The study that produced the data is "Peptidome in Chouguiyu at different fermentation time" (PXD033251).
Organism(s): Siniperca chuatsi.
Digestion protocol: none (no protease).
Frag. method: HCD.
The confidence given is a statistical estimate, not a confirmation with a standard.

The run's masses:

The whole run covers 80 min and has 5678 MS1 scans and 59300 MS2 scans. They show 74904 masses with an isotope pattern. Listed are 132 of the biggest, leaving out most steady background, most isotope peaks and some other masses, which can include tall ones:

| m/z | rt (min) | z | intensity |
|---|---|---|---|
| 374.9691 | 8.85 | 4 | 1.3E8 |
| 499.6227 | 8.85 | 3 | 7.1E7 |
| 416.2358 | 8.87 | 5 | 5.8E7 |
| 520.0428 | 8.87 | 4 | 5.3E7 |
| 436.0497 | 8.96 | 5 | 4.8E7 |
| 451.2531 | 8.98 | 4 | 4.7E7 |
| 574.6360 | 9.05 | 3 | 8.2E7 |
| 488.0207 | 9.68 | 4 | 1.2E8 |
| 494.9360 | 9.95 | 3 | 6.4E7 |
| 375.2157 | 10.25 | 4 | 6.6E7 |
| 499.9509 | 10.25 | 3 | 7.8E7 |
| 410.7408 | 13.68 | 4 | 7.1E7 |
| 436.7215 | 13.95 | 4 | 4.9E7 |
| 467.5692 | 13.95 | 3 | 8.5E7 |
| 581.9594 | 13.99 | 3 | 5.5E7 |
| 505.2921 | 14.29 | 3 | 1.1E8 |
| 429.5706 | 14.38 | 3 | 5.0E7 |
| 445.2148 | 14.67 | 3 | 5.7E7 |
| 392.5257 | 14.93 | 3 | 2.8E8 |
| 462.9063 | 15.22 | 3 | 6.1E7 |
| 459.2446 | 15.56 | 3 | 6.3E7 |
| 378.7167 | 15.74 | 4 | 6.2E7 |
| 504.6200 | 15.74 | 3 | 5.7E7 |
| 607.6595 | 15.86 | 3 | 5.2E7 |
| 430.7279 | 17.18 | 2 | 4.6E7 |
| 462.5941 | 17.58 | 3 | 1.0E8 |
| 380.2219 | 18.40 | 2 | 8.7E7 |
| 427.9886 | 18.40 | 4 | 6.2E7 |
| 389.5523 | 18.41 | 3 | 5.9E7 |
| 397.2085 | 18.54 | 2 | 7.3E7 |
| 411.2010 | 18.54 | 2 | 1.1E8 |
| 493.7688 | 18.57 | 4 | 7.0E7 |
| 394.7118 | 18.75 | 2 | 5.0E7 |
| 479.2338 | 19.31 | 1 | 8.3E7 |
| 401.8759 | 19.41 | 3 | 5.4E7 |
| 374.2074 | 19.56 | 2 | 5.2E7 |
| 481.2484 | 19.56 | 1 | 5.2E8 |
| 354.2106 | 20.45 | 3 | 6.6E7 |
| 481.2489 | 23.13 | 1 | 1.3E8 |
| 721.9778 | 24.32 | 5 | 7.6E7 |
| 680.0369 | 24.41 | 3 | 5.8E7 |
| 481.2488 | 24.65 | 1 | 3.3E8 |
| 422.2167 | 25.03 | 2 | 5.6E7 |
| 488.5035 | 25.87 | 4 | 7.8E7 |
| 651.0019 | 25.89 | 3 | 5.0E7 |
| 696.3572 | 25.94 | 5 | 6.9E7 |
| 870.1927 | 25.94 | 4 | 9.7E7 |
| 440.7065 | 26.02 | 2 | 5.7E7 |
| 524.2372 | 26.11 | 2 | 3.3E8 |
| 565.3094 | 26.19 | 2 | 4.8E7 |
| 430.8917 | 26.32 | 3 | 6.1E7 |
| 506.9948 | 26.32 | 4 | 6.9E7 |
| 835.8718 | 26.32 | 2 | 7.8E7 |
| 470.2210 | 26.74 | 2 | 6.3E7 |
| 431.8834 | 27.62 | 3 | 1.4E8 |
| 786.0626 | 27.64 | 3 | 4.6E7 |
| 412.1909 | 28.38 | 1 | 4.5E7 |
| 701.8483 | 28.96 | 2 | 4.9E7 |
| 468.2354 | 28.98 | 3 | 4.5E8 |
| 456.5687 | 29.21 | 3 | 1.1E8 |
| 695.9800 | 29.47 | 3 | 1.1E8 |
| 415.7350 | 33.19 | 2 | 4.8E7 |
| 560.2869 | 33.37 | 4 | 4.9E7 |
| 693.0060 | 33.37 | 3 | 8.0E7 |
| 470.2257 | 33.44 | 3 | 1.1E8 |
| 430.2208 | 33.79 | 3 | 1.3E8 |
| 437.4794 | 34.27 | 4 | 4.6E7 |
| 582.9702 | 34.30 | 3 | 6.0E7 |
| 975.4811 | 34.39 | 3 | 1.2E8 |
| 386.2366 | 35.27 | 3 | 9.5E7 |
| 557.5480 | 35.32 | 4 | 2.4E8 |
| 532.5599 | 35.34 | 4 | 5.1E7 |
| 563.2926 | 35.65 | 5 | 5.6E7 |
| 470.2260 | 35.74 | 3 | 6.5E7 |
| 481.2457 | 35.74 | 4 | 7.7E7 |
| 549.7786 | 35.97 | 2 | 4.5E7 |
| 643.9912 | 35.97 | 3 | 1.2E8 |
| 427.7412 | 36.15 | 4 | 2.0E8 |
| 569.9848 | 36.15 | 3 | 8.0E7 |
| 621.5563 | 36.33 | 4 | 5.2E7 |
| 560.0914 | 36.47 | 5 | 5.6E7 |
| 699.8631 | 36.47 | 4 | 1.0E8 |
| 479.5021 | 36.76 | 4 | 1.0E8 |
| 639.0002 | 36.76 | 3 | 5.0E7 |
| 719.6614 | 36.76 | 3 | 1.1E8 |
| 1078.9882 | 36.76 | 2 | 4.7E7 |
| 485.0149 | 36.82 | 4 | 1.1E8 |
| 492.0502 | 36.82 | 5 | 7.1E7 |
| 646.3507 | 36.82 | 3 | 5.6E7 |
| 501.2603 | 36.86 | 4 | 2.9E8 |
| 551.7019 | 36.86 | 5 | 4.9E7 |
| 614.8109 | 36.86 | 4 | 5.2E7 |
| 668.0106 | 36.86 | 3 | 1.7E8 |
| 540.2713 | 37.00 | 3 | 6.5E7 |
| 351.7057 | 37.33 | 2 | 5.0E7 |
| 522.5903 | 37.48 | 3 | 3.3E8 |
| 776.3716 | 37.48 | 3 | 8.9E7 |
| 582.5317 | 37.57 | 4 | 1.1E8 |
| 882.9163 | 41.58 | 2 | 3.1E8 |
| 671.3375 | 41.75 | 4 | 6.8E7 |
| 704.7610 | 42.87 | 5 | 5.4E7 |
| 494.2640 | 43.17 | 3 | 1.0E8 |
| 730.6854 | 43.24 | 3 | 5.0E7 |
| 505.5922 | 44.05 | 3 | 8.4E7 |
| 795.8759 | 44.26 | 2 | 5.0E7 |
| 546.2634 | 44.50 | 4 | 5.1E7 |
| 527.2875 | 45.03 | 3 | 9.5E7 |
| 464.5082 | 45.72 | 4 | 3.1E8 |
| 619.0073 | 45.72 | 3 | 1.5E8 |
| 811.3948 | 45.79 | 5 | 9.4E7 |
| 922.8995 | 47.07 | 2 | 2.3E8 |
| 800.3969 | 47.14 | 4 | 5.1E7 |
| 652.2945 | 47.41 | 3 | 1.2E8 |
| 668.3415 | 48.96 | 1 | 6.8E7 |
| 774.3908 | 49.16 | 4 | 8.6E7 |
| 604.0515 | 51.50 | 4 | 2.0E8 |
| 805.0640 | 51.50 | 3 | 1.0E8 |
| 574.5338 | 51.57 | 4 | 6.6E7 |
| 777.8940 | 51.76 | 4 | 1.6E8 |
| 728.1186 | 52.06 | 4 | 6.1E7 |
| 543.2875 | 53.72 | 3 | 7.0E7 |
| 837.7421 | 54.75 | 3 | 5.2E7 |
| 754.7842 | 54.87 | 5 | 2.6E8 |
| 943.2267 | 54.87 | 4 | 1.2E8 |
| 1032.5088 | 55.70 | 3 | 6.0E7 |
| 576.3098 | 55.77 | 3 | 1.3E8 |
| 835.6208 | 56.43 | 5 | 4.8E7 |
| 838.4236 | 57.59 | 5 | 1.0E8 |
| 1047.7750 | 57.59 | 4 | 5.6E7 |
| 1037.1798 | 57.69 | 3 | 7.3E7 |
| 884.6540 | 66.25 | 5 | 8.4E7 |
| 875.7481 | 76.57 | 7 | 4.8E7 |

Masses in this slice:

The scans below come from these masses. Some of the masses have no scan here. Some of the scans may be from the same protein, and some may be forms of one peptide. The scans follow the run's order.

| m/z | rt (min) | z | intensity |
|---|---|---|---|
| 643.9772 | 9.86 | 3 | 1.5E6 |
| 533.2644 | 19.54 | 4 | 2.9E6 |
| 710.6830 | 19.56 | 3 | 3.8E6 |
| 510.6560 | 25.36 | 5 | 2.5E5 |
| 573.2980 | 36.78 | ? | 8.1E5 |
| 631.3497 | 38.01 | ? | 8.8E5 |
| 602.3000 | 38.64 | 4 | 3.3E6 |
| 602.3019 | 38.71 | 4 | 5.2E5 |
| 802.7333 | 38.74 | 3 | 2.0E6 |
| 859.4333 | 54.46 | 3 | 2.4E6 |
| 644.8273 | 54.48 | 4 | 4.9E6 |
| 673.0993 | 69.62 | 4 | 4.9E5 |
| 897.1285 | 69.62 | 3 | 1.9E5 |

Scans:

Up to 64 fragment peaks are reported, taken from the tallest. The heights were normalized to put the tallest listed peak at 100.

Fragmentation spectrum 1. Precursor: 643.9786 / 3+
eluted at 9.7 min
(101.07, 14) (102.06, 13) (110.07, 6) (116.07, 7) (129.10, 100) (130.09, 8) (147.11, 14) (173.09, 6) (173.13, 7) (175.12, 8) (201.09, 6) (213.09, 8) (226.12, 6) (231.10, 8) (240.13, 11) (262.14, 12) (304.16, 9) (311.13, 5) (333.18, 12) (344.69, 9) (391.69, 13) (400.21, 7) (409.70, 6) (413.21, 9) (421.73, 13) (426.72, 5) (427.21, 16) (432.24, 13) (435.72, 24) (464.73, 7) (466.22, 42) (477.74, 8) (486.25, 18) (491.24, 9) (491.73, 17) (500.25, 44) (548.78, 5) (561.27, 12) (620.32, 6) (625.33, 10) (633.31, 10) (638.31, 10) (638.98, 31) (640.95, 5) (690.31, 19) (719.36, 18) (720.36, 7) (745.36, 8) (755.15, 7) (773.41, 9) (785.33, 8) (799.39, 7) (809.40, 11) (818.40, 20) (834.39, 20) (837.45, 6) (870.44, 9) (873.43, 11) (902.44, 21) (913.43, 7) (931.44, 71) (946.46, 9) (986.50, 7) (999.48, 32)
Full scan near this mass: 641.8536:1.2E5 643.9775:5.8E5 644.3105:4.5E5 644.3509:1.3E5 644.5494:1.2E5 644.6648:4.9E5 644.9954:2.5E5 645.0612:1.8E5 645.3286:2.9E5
Call: KQREEQAEPDGTEVADK
Probability correct: 99%
Could also be: n/a
From: Fast skeletal muscle myosin heavy chain isoform 3 (G0YU50, Siniperca chuatsi)
Labelled peaks:
101.07	Q immonium
102.06	E immonium
129.10	y1-H2O+
130.09	y1-NH3+
147.11	y1+
173.09	int AE-CO
201.09	int AE
213.09	int PD
231.10	int TE
240.13	b2-NH3+
262.14	y2+
333.18	y3+
391.69	b6-NH3++
400.21	b6++
426.72	b7-H2O++
427.21	b7-NH3++
432.24	y4+
435.72	b7++
466.22	y9++
491.24	b8-H2O++
491.73	b8-NH3++
500.25	b8++
548.78	b9++
719.36	y7+
834.39	y8+
870.44	b7+
913.43	y9-H2O+
931.44	y9+
999.48	b8+

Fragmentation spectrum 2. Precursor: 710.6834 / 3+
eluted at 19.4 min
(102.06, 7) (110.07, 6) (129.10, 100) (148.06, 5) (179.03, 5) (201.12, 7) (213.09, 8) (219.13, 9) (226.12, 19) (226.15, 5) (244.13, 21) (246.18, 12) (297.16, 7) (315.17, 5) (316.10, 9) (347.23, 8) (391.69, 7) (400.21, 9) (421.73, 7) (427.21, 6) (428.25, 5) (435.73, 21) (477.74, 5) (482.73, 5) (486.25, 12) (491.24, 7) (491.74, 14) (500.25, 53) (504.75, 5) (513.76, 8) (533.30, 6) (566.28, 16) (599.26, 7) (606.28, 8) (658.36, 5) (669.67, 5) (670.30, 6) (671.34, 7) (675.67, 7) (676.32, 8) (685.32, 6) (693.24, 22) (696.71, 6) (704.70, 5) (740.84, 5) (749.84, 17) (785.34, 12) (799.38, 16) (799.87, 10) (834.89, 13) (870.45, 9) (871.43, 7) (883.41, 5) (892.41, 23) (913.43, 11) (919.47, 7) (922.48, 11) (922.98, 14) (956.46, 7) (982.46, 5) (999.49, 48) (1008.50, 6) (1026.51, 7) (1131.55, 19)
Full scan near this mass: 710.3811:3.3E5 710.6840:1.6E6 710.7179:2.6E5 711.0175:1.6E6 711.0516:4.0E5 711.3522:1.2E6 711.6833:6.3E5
Relative to scan 1, the neutral mass is about 200.11 Da heavier. Recurring here: that scan's b6++, b7+, b7++, b8+ and b8++. Moved by the same mass, divided by the ion's charge: scan 1's y1+ to 347.23 (y3+ here), y3+ to 533.30 (y5+ here), y7+ to 919.47 (y9+ here), y9+ to 1131.55 (y11+ here), y9++ to 566.28 (y11++ here).
Call: KQREEQAEPDGTEVADKIS
Probability correct: 99%
Could also be: n/a
From: Fast skeletal muscle myosin heavy chain isoform 3 (G0YU50, Siniperca chuatsi)
Labelled peaks:
102.06	E immonium
201.12	y2-H2O+
213.09	int PD
219.13	y2+
244.13	int DK
315.17	int ADK
347.23	y3+
391.69	b6-NH3++
400.21	b6++
427.21	b7-NH3++
435.73	b7++
491.24	b8-H2O++
491.74	b8-NH3++
500.25	b8++
533.30	y5+
566.28	y11++
599.26	int PDGTEV
606.28	b10++
671.34	b5+
676.32	b12-H2O++
685.32	b12++
740.84	b13-H2O++
749.84	b13++
799.38	b14++
834.89	b15++
870.45	b7+
883.41	b16-H2O++
892.41	b16++
919.47	y9+
956.46	b17++
982.46	b8-NH3+
999.49	b8+
1131.55	y11+

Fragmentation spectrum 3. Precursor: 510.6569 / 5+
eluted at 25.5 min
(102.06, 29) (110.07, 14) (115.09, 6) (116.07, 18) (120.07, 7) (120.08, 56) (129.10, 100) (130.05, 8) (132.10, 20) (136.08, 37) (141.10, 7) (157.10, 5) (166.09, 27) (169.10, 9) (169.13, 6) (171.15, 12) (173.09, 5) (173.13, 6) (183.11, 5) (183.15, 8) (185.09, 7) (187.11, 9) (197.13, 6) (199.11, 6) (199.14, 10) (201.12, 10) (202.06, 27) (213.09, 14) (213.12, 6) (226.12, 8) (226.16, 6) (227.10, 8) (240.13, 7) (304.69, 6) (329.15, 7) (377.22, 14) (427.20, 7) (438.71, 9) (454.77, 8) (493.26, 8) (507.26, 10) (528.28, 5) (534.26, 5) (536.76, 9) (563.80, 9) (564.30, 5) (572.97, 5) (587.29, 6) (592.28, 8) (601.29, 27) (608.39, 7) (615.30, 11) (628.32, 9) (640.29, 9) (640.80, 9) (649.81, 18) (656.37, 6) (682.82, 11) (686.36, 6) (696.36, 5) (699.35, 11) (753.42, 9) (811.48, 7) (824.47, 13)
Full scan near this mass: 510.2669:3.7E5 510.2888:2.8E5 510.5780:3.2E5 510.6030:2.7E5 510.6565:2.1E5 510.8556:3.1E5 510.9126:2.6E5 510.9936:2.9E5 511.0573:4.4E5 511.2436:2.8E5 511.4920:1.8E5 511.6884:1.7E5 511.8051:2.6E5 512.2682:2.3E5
Call: none found

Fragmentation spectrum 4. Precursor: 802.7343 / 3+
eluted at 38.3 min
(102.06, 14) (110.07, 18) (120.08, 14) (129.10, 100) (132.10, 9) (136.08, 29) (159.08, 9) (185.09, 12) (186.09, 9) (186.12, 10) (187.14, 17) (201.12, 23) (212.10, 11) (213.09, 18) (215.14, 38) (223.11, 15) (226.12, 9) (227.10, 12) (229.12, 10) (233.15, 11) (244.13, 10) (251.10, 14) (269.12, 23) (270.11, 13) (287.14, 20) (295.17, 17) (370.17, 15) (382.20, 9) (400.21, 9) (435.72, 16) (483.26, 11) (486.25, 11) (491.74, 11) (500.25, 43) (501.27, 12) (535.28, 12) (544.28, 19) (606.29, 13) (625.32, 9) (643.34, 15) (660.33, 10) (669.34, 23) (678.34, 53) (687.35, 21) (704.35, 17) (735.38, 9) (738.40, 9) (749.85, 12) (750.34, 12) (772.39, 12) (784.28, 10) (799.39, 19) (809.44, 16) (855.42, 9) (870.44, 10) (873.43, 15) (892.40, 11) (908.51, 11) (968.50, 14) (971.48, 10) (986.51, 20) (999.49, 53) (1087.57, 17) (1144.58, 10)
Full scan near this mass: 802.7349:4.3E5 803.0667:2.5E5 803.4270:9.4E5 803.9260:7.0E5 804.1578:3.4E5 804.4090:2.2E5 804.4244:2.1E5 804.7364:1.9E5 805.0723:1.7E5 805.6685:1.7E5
Relative to scan 2, this peptide measures about 276.15 Da heavier. Recurring here: that scan's b7+, b7++, b8+, b8++, b10++, b13++, b14++ and b16++. Shifted by that mass, divided by the ion's charge: scan 2's y5+ to 809.44 (y7+ here), y11++ to 704.35 (y13++ here).
Call: KQREEQAEPDGTEVADKISYL
Probability correct: 99%
Could also be: n/a
From: Fast skeletal muscle myosin heavy chain isoform 3 (G0YU50, Siniperca chuatsi)
Labelled peaks:
102.06	E immonium
120.08	b2-H2O++
132.10	y1+
136.08	Y immonium
270.11	int PDG
295.17	y2+
382.20	y3+
400.21	b6++
435.72	b7++
491.74	b8-NH3++
500.25	b8++
606.29	b10++
704.35	y13++
738.40	y6+
749.85	b13++
799.39	b14++
809.44	y7+
870.44	b7+
892.40	b16++
908.51	y8+
999.49	b8+

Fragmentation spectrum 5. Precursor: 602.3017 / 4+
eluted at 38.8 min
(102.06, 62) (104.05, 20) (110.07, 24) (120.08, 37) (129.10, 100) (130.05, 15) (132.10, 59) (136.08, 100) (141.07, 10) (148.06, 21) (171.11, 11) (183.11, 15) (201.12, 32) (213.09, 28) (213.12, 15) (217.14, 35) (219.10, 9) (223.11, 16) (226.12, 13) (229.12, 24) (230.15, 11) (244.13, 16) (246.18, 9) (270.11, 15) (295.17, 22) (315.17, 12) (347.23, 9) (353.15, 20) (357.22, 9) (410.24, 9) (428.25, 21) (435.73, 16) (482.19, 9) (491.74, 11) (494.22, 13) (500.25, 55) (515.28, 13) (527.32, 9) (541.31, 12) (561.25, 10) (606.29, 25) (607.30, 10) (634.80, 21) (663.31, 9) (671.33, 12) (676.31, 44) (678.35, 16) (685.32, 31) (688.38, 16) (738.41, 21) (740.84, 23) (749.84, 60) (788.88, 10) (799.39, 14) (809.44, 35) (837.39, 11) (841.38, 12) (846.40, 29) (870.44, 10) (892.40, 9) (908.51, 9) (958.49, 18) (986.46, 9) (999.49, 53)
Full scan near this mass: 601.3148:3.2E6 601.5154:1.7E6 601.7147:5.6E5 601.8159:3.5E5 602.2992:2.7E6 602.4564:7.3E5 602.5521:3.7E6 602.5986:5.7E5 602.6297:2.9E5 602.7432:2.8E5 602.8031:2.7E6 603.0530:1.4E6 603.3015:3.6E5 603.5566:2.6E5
The same neutral mass as scan 4, at another charge and at about the same time. Recurring here: scan 4's b10++, b13++, b16++, y1+, y2+, y6+, y7+ and y8+.
Call: KQREEQAEPDGTEVADKISYL
Probability correct: 99%
Could also be: n/a
From: Fast skeletal muscle myosin heavy chain isoform 3 (G0YU50, Siniperca chuatsi)
Labelled peaks:
102.06	E immonium
120.08	b2-H2O++
132.10	y1+
136.08	Y immonium
171.11	int VA
183.11	int IS-H2O
201.12	int IS
213.09	int PD
229.12	int EV
244.13	int DK
270.11	int PDG
295.17	y2+
315.17	int ADK
428.25	int ADKI
435.73	b7++
491.74	b8-NH3++
500.25	b8++
606.29	b10++
634.80	b11++
676.31	b12-H2O++
685.32	b12++
738.41	y6+
740.84	b13-H2O++
749.84	b13++
809.44	y7+
870.44	b7+
892.40	b16++
908.51	y8+
999.49	b8+

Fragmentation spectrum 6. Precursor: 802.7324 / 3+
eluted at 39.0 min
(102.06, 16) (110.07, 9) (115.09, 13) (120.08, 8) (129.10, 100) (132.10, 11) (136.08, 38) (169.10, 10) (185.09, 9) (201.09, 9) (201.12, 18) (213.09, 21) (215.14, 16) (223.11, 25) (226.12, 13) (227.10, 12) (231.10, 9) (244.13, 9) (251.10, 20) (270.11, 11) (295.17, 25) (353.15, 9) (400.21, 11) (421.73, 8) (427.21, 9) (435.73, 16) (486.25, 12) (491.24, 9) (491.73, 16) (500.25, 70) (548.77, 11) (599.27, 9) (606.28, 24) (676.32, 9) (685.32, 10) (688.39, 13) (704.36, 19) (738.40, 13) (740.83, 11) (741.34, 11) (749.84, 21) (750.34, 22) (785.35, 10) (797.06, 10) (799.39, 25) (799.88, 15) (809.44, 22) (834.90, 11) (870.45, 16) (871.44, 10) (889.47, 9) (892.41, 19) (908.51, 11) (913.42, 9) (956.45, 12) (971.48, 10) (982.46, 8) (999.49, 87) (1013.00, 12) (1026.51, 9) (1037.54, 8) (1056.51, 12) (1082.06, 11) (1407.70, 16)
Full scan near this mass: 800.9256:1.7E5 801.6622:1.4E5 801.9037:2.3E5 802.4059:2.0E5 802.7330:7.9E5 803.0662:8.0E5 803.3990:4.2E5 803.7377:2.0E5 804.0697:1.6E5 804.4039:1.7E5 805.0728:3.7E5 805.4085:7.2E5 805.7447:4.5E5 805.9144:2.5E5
The same neutral mass as scan 5, in a different charge state and at about the same time. The peaks in common include scan 5's b12++, b13++, b16++, y1+, y2+, y6+, y7+ and y8+.
Call: KQREEQAEPDGTEVADKISYL
Probability correct: 99%
Could also be: n/a
From: Fast skeletal muscle myosin heavy chain isoform 3 (G0YU50, Siniperca chuatsi)
Labelled peaks:
102.06	E immonium
132.10	y1+
136.08	Y immonium
185.09	int PD-CO
201.09	int AE
201.12	int IS
213.09	int PD
223.11	int SY-CO
227.10	int EP
231.10	int TE
244.13	int DK
251.10	int SY
270.11	int PDG
295.17	y2+
400.21	b6++
427.21	b7-NH3++
435.73	b7++
491.24	b8-H2O++
491.73	b8-NH3++
500.25	b8++
548.77	b9++
599.27	int PDGTEV
606.28	b10++
676.32	b12-H2O++
685.32	b12++
704.36	y13++
738.40	y6+
740.83	b13-H2O++
741.34	b13-NH3++
749.84	b13++
750.34	b13++ 13C
797.06	precursor-NH3+++
799.39	b14++
809.44	y7+
834.90	b15++
870.45	b7+
892.41	b16++
908.51	y8+
956.45	b17++
982.46	b8-NH3+
999.49	b8+
1013.00	b18++
1056.51	b19++
1407.70	y13+

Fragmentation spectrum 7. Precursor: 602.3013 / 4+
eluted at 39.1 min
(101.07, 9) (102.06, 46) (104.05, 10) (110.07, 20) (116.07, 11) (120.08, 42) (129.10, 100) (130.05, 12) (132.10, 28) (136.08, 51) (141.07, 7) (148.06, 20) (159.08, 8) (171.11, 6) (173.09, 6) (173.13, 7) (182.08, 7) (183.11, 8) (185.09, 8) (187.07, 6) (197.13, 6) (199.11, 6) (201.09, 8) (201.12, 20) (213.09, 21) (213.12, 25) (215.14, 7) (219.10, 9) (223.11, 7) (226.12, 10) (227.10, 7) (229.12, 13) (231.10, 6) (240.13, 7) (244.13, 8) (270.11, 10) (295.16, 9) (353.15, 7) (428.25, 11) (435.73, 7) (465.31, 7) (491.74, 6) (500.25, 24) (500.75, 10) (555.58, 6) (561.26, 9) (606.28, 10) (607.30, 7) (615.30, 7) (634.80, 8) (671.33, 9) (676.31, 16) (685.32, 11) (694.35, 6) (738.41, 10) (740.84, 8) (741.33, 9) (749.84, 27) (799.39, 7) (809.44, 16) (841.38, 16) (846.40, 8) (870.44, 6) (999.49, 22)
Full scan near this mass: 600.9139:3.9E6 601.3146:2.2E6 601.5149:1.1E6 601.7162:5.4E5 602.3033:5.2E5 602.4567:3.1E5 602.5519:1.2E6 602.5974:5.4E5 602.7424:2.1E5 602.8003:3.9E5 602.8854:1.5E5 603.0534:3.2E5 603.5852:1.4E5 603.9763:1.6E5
The same neutral mass as scan 6, at another charge and at about the same time. The peaks in common include scan 6's b10++, b12++, b13++, b14++, y1+, y2+, y6+ and y7+.
Call: KQREEQAEPDGTEVADKISYL
Probability correct: 99%
Could also be: n/a
From: Fast skeletal muscle myosin heavy chain isoform 3 (G0YU50, Siniperca chuatsi)
Labelled peaks:
101.07	Q immonium
102.06	E immonium
120.08	b2-H2O++
132.10	y1+
136.08	Y immonium
240.13	b2-NH3+
270.11	int PDG
295.16	y2+
428.25	int ADKI
435.73	b7++
491.74	b8-NH3++
500.25	b8++
606.28	b10++
634.80	b11++
676.31	b12-H2O++
685.32	b12++
738.41	y6+
740.84	b13-H2O++
741.33	b13-NH3++
749.84	b13++
799.39	b14++
809.44	y7+
870.44	b7+
999.49	b8+

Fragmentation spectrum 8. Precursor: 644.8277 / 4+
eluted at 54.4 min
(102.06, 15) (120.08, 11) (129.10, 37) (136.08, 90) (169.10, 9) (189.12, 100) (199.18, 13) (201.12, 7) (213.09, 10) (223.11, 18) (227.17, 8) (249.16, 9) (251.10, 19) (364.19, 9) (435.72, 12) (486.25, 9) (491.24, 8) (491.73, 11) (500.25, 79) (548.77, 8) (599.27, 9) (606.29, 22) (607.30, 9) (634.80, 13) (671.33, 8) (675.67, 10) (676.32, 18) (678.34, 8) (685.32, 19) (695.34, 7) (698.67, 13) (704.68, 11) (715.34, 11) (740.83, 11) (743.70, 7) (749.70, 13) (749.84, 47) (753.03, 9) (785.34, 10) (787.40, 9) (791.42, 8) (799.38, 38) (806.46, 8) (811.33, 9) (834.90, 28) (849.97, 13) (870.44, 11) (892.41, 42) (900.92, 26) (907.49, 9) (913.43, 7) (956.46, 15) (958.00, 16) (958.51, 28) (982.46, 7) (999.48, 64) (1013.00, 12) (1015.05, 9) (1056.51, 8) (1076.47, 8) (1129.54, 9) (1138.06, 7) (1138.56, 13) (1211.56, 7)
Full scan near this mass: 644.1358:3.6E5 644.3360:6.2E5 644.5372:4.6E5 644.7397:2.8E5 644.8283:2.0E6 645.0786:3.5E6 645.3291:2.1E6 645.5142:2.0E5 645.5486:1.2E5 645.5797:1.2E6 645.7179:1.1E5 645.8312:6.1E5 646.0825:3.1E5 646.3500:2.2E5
Relative to scan 4, the neutral mass is about 170.10 Da heavier. The peaks in common include that scan's b7+, b7++, b8+, b8++, b10++, b13++, b14++ and b16++.
Call: KQREEQAEPDGTEVADKISYLLG
Probability correct: 99%
Could also be: n/a
From: Fast skeletal muscle myosin heavy chain isoform 3 (G0YU50, Siniperca chuatsi)
Labelled peaks:
102.06	E immonium
120.08	b2-H2O++
136.08	Y immonium
189.12	y2+
199.18	int LL-CO
201.12	int IS
213.09	int PD
223.11	int SY-CO
227.17	int LL
251.10	int SY
364.19	int ISY
435.72	b7++
491.24	b8-H2O++
491.73	b8-NH3++
500.25	b8++
548.77	b9++
599.27	int PDGTEV
606.29	b10++
634.80	b11++
671.33	b5+
675.67	b18+++
676.32	b12-H2O++
685.32	b12++
704.68	b19+++
740.83	b13-H2O++
749.84	b13++
799.38	b14++
834.90	b15++
870.44	b7+
892.41	b16++
956.46	b17++
982.46	b8-NH3+
999.48	b8+
1013.00	b18++
1056.51	b19++
1129.54	b20-NH3++
1138.06	b20++
1138.56	b20++ 13C
1211.56	b10+

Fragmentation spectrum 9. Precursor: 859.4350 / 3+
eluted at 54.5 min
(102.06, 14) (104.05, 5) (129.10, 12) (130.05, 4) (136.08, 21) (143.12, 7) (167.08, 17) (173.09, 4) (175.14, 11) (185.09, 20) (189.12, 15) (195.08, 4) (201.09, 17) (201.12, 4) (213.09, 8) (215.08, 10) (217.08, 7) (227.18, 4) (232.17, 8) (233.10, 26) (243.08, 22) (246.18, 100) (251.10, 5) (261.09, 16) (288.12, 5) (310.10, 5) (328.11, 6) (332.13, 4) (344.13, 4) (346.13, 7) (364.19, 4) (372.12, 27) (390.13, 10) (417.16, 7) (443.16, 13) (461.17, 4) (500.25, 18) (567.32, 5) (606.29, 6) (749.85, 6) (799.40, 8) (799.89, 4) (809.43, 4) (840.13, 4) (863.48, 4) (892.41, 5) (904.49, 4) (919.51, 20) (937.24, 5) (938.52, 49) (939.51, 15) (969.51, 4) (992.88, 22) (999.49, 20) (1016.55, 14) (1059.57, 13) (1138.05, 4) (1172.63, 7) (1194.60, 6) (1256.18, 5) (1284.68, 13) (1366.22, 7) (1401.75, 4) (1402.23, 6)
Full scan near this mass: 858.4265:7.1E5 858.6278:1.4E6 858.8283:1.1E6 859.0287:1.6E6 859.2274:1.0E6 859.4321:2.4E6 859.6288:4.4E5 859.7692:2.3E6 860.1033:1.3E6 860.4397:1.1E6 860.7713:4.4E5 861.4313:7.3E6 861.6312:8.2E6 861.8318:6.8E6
The same neutral mass as scan 8, in a different charge state and at about the same time. The peaks in common include that scan's b8+, b8++, b10++, b13++, b16++, b20++ and y2+.
Call: KQREEQAEPDGTEVADKISYLLG
Probability correct: 90%
Could also be: n/a
From: Fast skeletal muscle myosin heavy chain isoform 3 (G0YU50, Siniperca chuatsi)
Labelled peaks:
102.06	E immonium
136.08	Y immonium
189.12	y2+
500.25	b8++
606.29	b10++
749.85	b13++
799.40	b6+
892.41	b16++
999.49	b8+
1138.05	b20++
1194.60	b21++

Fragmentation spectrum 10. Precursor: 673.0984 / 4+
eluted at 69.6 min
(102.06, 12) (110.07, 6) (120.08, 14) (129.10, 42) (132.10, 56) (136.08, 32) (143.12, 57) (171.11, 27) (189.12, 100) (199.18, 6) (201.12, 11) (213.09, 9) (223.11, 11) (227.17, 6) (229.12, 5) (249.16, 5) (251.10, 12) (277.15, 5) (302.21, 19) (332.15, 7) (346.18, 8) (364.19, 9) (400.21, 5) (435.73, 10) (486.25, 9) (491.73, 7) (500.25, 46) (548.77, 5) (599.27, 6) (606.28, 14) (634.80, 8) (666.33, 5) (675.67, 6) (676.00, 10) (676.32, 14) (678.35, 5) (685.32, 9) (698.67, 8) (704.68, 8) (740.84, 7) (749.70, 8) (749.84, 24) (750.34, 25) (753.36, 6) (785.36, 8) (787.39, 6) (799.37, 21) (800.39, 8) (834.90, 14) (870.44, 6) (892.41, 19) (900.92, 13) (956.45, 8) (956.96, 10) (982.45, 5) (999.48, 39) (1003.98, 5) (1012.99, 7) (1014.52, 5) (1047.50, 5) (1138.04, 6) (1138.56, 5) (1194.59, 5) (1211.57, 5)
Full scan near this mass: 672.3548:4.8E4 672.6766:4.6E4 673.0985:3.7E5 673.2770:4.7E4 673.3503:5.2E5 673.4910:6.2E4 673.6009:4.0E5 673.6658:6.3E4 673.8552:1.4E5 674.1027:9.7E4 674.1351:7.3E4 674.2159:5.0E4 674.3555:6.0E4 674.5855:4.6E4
Compared with scan 9, the neutral mass is about 113.08 Da heavier. The peaks in common include that scan's b8+, b8++, b10++, b13++, b16++, b20++ and b21++. Shifted by that mass: that scan's y2+ to 302.21 (y3+ here).
Call: KQREEQAEPDGTEVADKISYLLGL
Probability correct: 99%
Could also be: n/a
From: Fast skeletal muscle myosin heavy chain isoform 3 (G0YU50, Siniperca chuatsi)
Labelled peaks:
102.06	E immonium
120.08	b2-H2O++
132.10	y1+
136.08	Y immonium
171.11	y2-H2O+
189.12	y2+
199.18	int LL-CO
201.12	int IS
213.09	int PD
223.11	int SY-CO
227.17	int LL
229.12	int EV
249.16	int YL-CO
251.10	int SY
277.15	int YL
302.21	y3+
346.18	int ISY-H2O
364.19	int ISY
400.21	b6++
435.73	b7++
491.73	b8-NH3++
500.25	b8++
548.77	b9++
599.27	int PDGTEV
606.28	b10++
634.80	b11++
675.67	b18+++
676.00	b18+++ 13C
676.32	b12-H2O++
685.32	b12++
704.68	b19+++
740.84	b13-H2O++
749.84	b13++
750.34	b13++ 13C
799.37	b14++
834.90	b15++
870.44	b7+
892.41	b16++
956.45	b17++
982.45	b8-NH3+
999.48	b8+
1003.98	b18-H2O++
1012.99	b18++
1047.50	b19-H2O++
1138.04	b20++
1194.59	b21++
1211.57	b10+

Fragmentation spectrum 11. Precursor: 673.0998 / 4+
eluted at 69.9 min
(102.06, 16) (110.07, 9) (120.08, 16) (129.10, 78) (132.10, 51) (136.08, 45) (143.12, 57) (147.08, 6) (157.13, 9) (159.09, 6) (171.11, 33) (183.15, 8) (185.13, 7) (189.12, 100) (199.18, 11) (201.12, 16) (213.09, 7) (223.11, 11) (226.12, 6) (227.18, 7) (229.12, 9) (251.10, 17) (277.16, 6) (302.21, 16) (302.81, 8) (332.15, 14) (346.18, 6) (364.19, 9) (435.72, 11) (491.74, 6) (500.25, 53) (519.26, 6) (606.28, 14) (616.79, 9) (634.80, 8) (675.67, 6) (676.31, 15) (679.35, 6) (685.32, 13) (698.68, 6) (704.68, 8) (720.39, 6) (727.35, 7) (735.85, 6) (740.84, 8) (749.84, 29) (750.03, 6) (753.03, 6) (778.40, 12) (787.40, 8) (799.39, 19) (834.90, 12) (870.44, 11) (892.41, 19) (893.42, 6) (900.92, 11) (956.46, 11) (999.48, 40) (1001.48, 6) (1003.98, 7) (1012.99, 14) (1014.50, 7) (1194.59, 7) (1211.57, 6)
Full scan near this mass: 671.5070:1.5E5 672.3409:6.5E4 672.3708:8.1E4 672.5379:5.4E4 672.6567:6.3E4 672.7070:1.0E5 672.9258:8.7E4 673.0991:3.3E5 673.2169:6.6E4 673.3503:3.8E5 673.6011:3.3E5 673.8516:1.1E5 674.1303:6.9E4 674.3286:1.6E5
Same precursor as scan 10 and at about the same time. Recurring here: that scan's b17++, b18++, b18+++, b19+++, b21++, y1+, y2+ and y3+.
Call: KQREEQAEPDGTEVADKISYLLGL
Probability correct: 99%
Could also be: n/a
From: Fast skeletal muscle myosin heavy chain isoform 3 (G0YU50, Siniperca chuatsi)
Labelled peaks:
102.06	E immonium
120.08	b2-H2O++
132.10	y1+
136.08	Y immonium
171.11	y2-H2O+
189.12	y2+
199.18	int LL-CO
201.12	int IS
213.09	int PD
223.11	int SY-CO
227.18	int LL
229.12	int EV
251.10	int SY
277.16	int YL
302.21	y3+
346.18	int ISY-H2O
364.19	int ISY
435.72	b7++
491.74	b8-NH3++
500.25	b8++
606.28	b10++
634.80	b11++
675.67	b18+++
676.31	b12-H2O++
685.32	b12++
704.68	b19+++
740.84	b13-H2O++
749.84	b13++
799.39	b14++
834.90	b15++
870.44	b7+
892.41	b16++
956.46	b17++
999.48	b8+
1003.98	b18-H2O++
1012.99	b18++
1194.59	b21++
1211.57	b10+

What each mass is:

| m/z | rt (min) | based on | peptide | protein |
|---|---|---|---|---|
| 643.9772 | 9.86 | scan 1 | KQREEQAEPDGTEVADK | Fast skeletal muscle myosin heavy chain isoform 3 (G0YU50) |
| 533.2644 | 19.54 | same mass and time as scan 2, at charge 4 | KQREEQAEPDGTEVADKIS | Fast skeletal muscle myosin heavy chain isoform 3 (G0YU50) |
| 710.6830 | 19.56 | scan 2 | KQREEQAEPDGTEVADKIS | Fast skeletal muscle myosin heavy chain isoform 3 (G0YU50) |
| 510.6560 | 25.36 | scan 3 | unknown | - |
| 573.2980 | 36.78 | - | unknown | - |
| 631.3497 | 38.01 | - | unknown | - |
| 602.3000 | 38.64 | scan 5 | KQREEQAEPDGTEVADKISYL | Fast skeletal muscle myosin heavy chain isoform 3 (G0YU50) |
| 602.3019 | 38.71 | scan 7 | KQREEQAEPDGTEVADKISYL | Fast skeletal muscle myosin heavy chain isoform 3 (G0YU50) |
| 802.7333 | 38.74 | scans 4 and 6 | KQREEQAEPDGTEVADKISYL | Fast skeletal muscle myosin heavy chain isoform 3 (G0YU50) |
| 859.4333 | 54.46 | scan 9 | KQREEQAEPDGTEVADKISYLLG | Fast skeletal muscle myosin heavy chain isoform 3 (G0YU50) |
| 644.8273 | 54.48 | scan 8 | KQREEQAEPDGTEVADKISYLLG | Fast skeletal muscle myosin heavy chain isoform 3 (G0YU50) |
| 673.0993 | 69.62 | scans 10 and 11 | KQREEQAEPDGTEVADKISYLLGL | Fast skeletal muscle myosin heavy chain isoform 3 (G0YU50) |
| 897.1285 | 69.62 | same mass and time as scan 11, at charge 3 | KQREEQAEPDGTEVADKISYLLGL | Fast skeletal muscle myosin heavy chain isoform 3 (G0YU50) |

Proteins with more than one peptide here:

- Scans 1, 2, 4, 5, 6, 7, 8, 9, 10 and 11: 5 peptides of Fast skeletal muscle myosin heavy chain isoform 3 (G0YU50, Siniperca chuatsi). These scans cover residues 369-392 of its 1937 residues.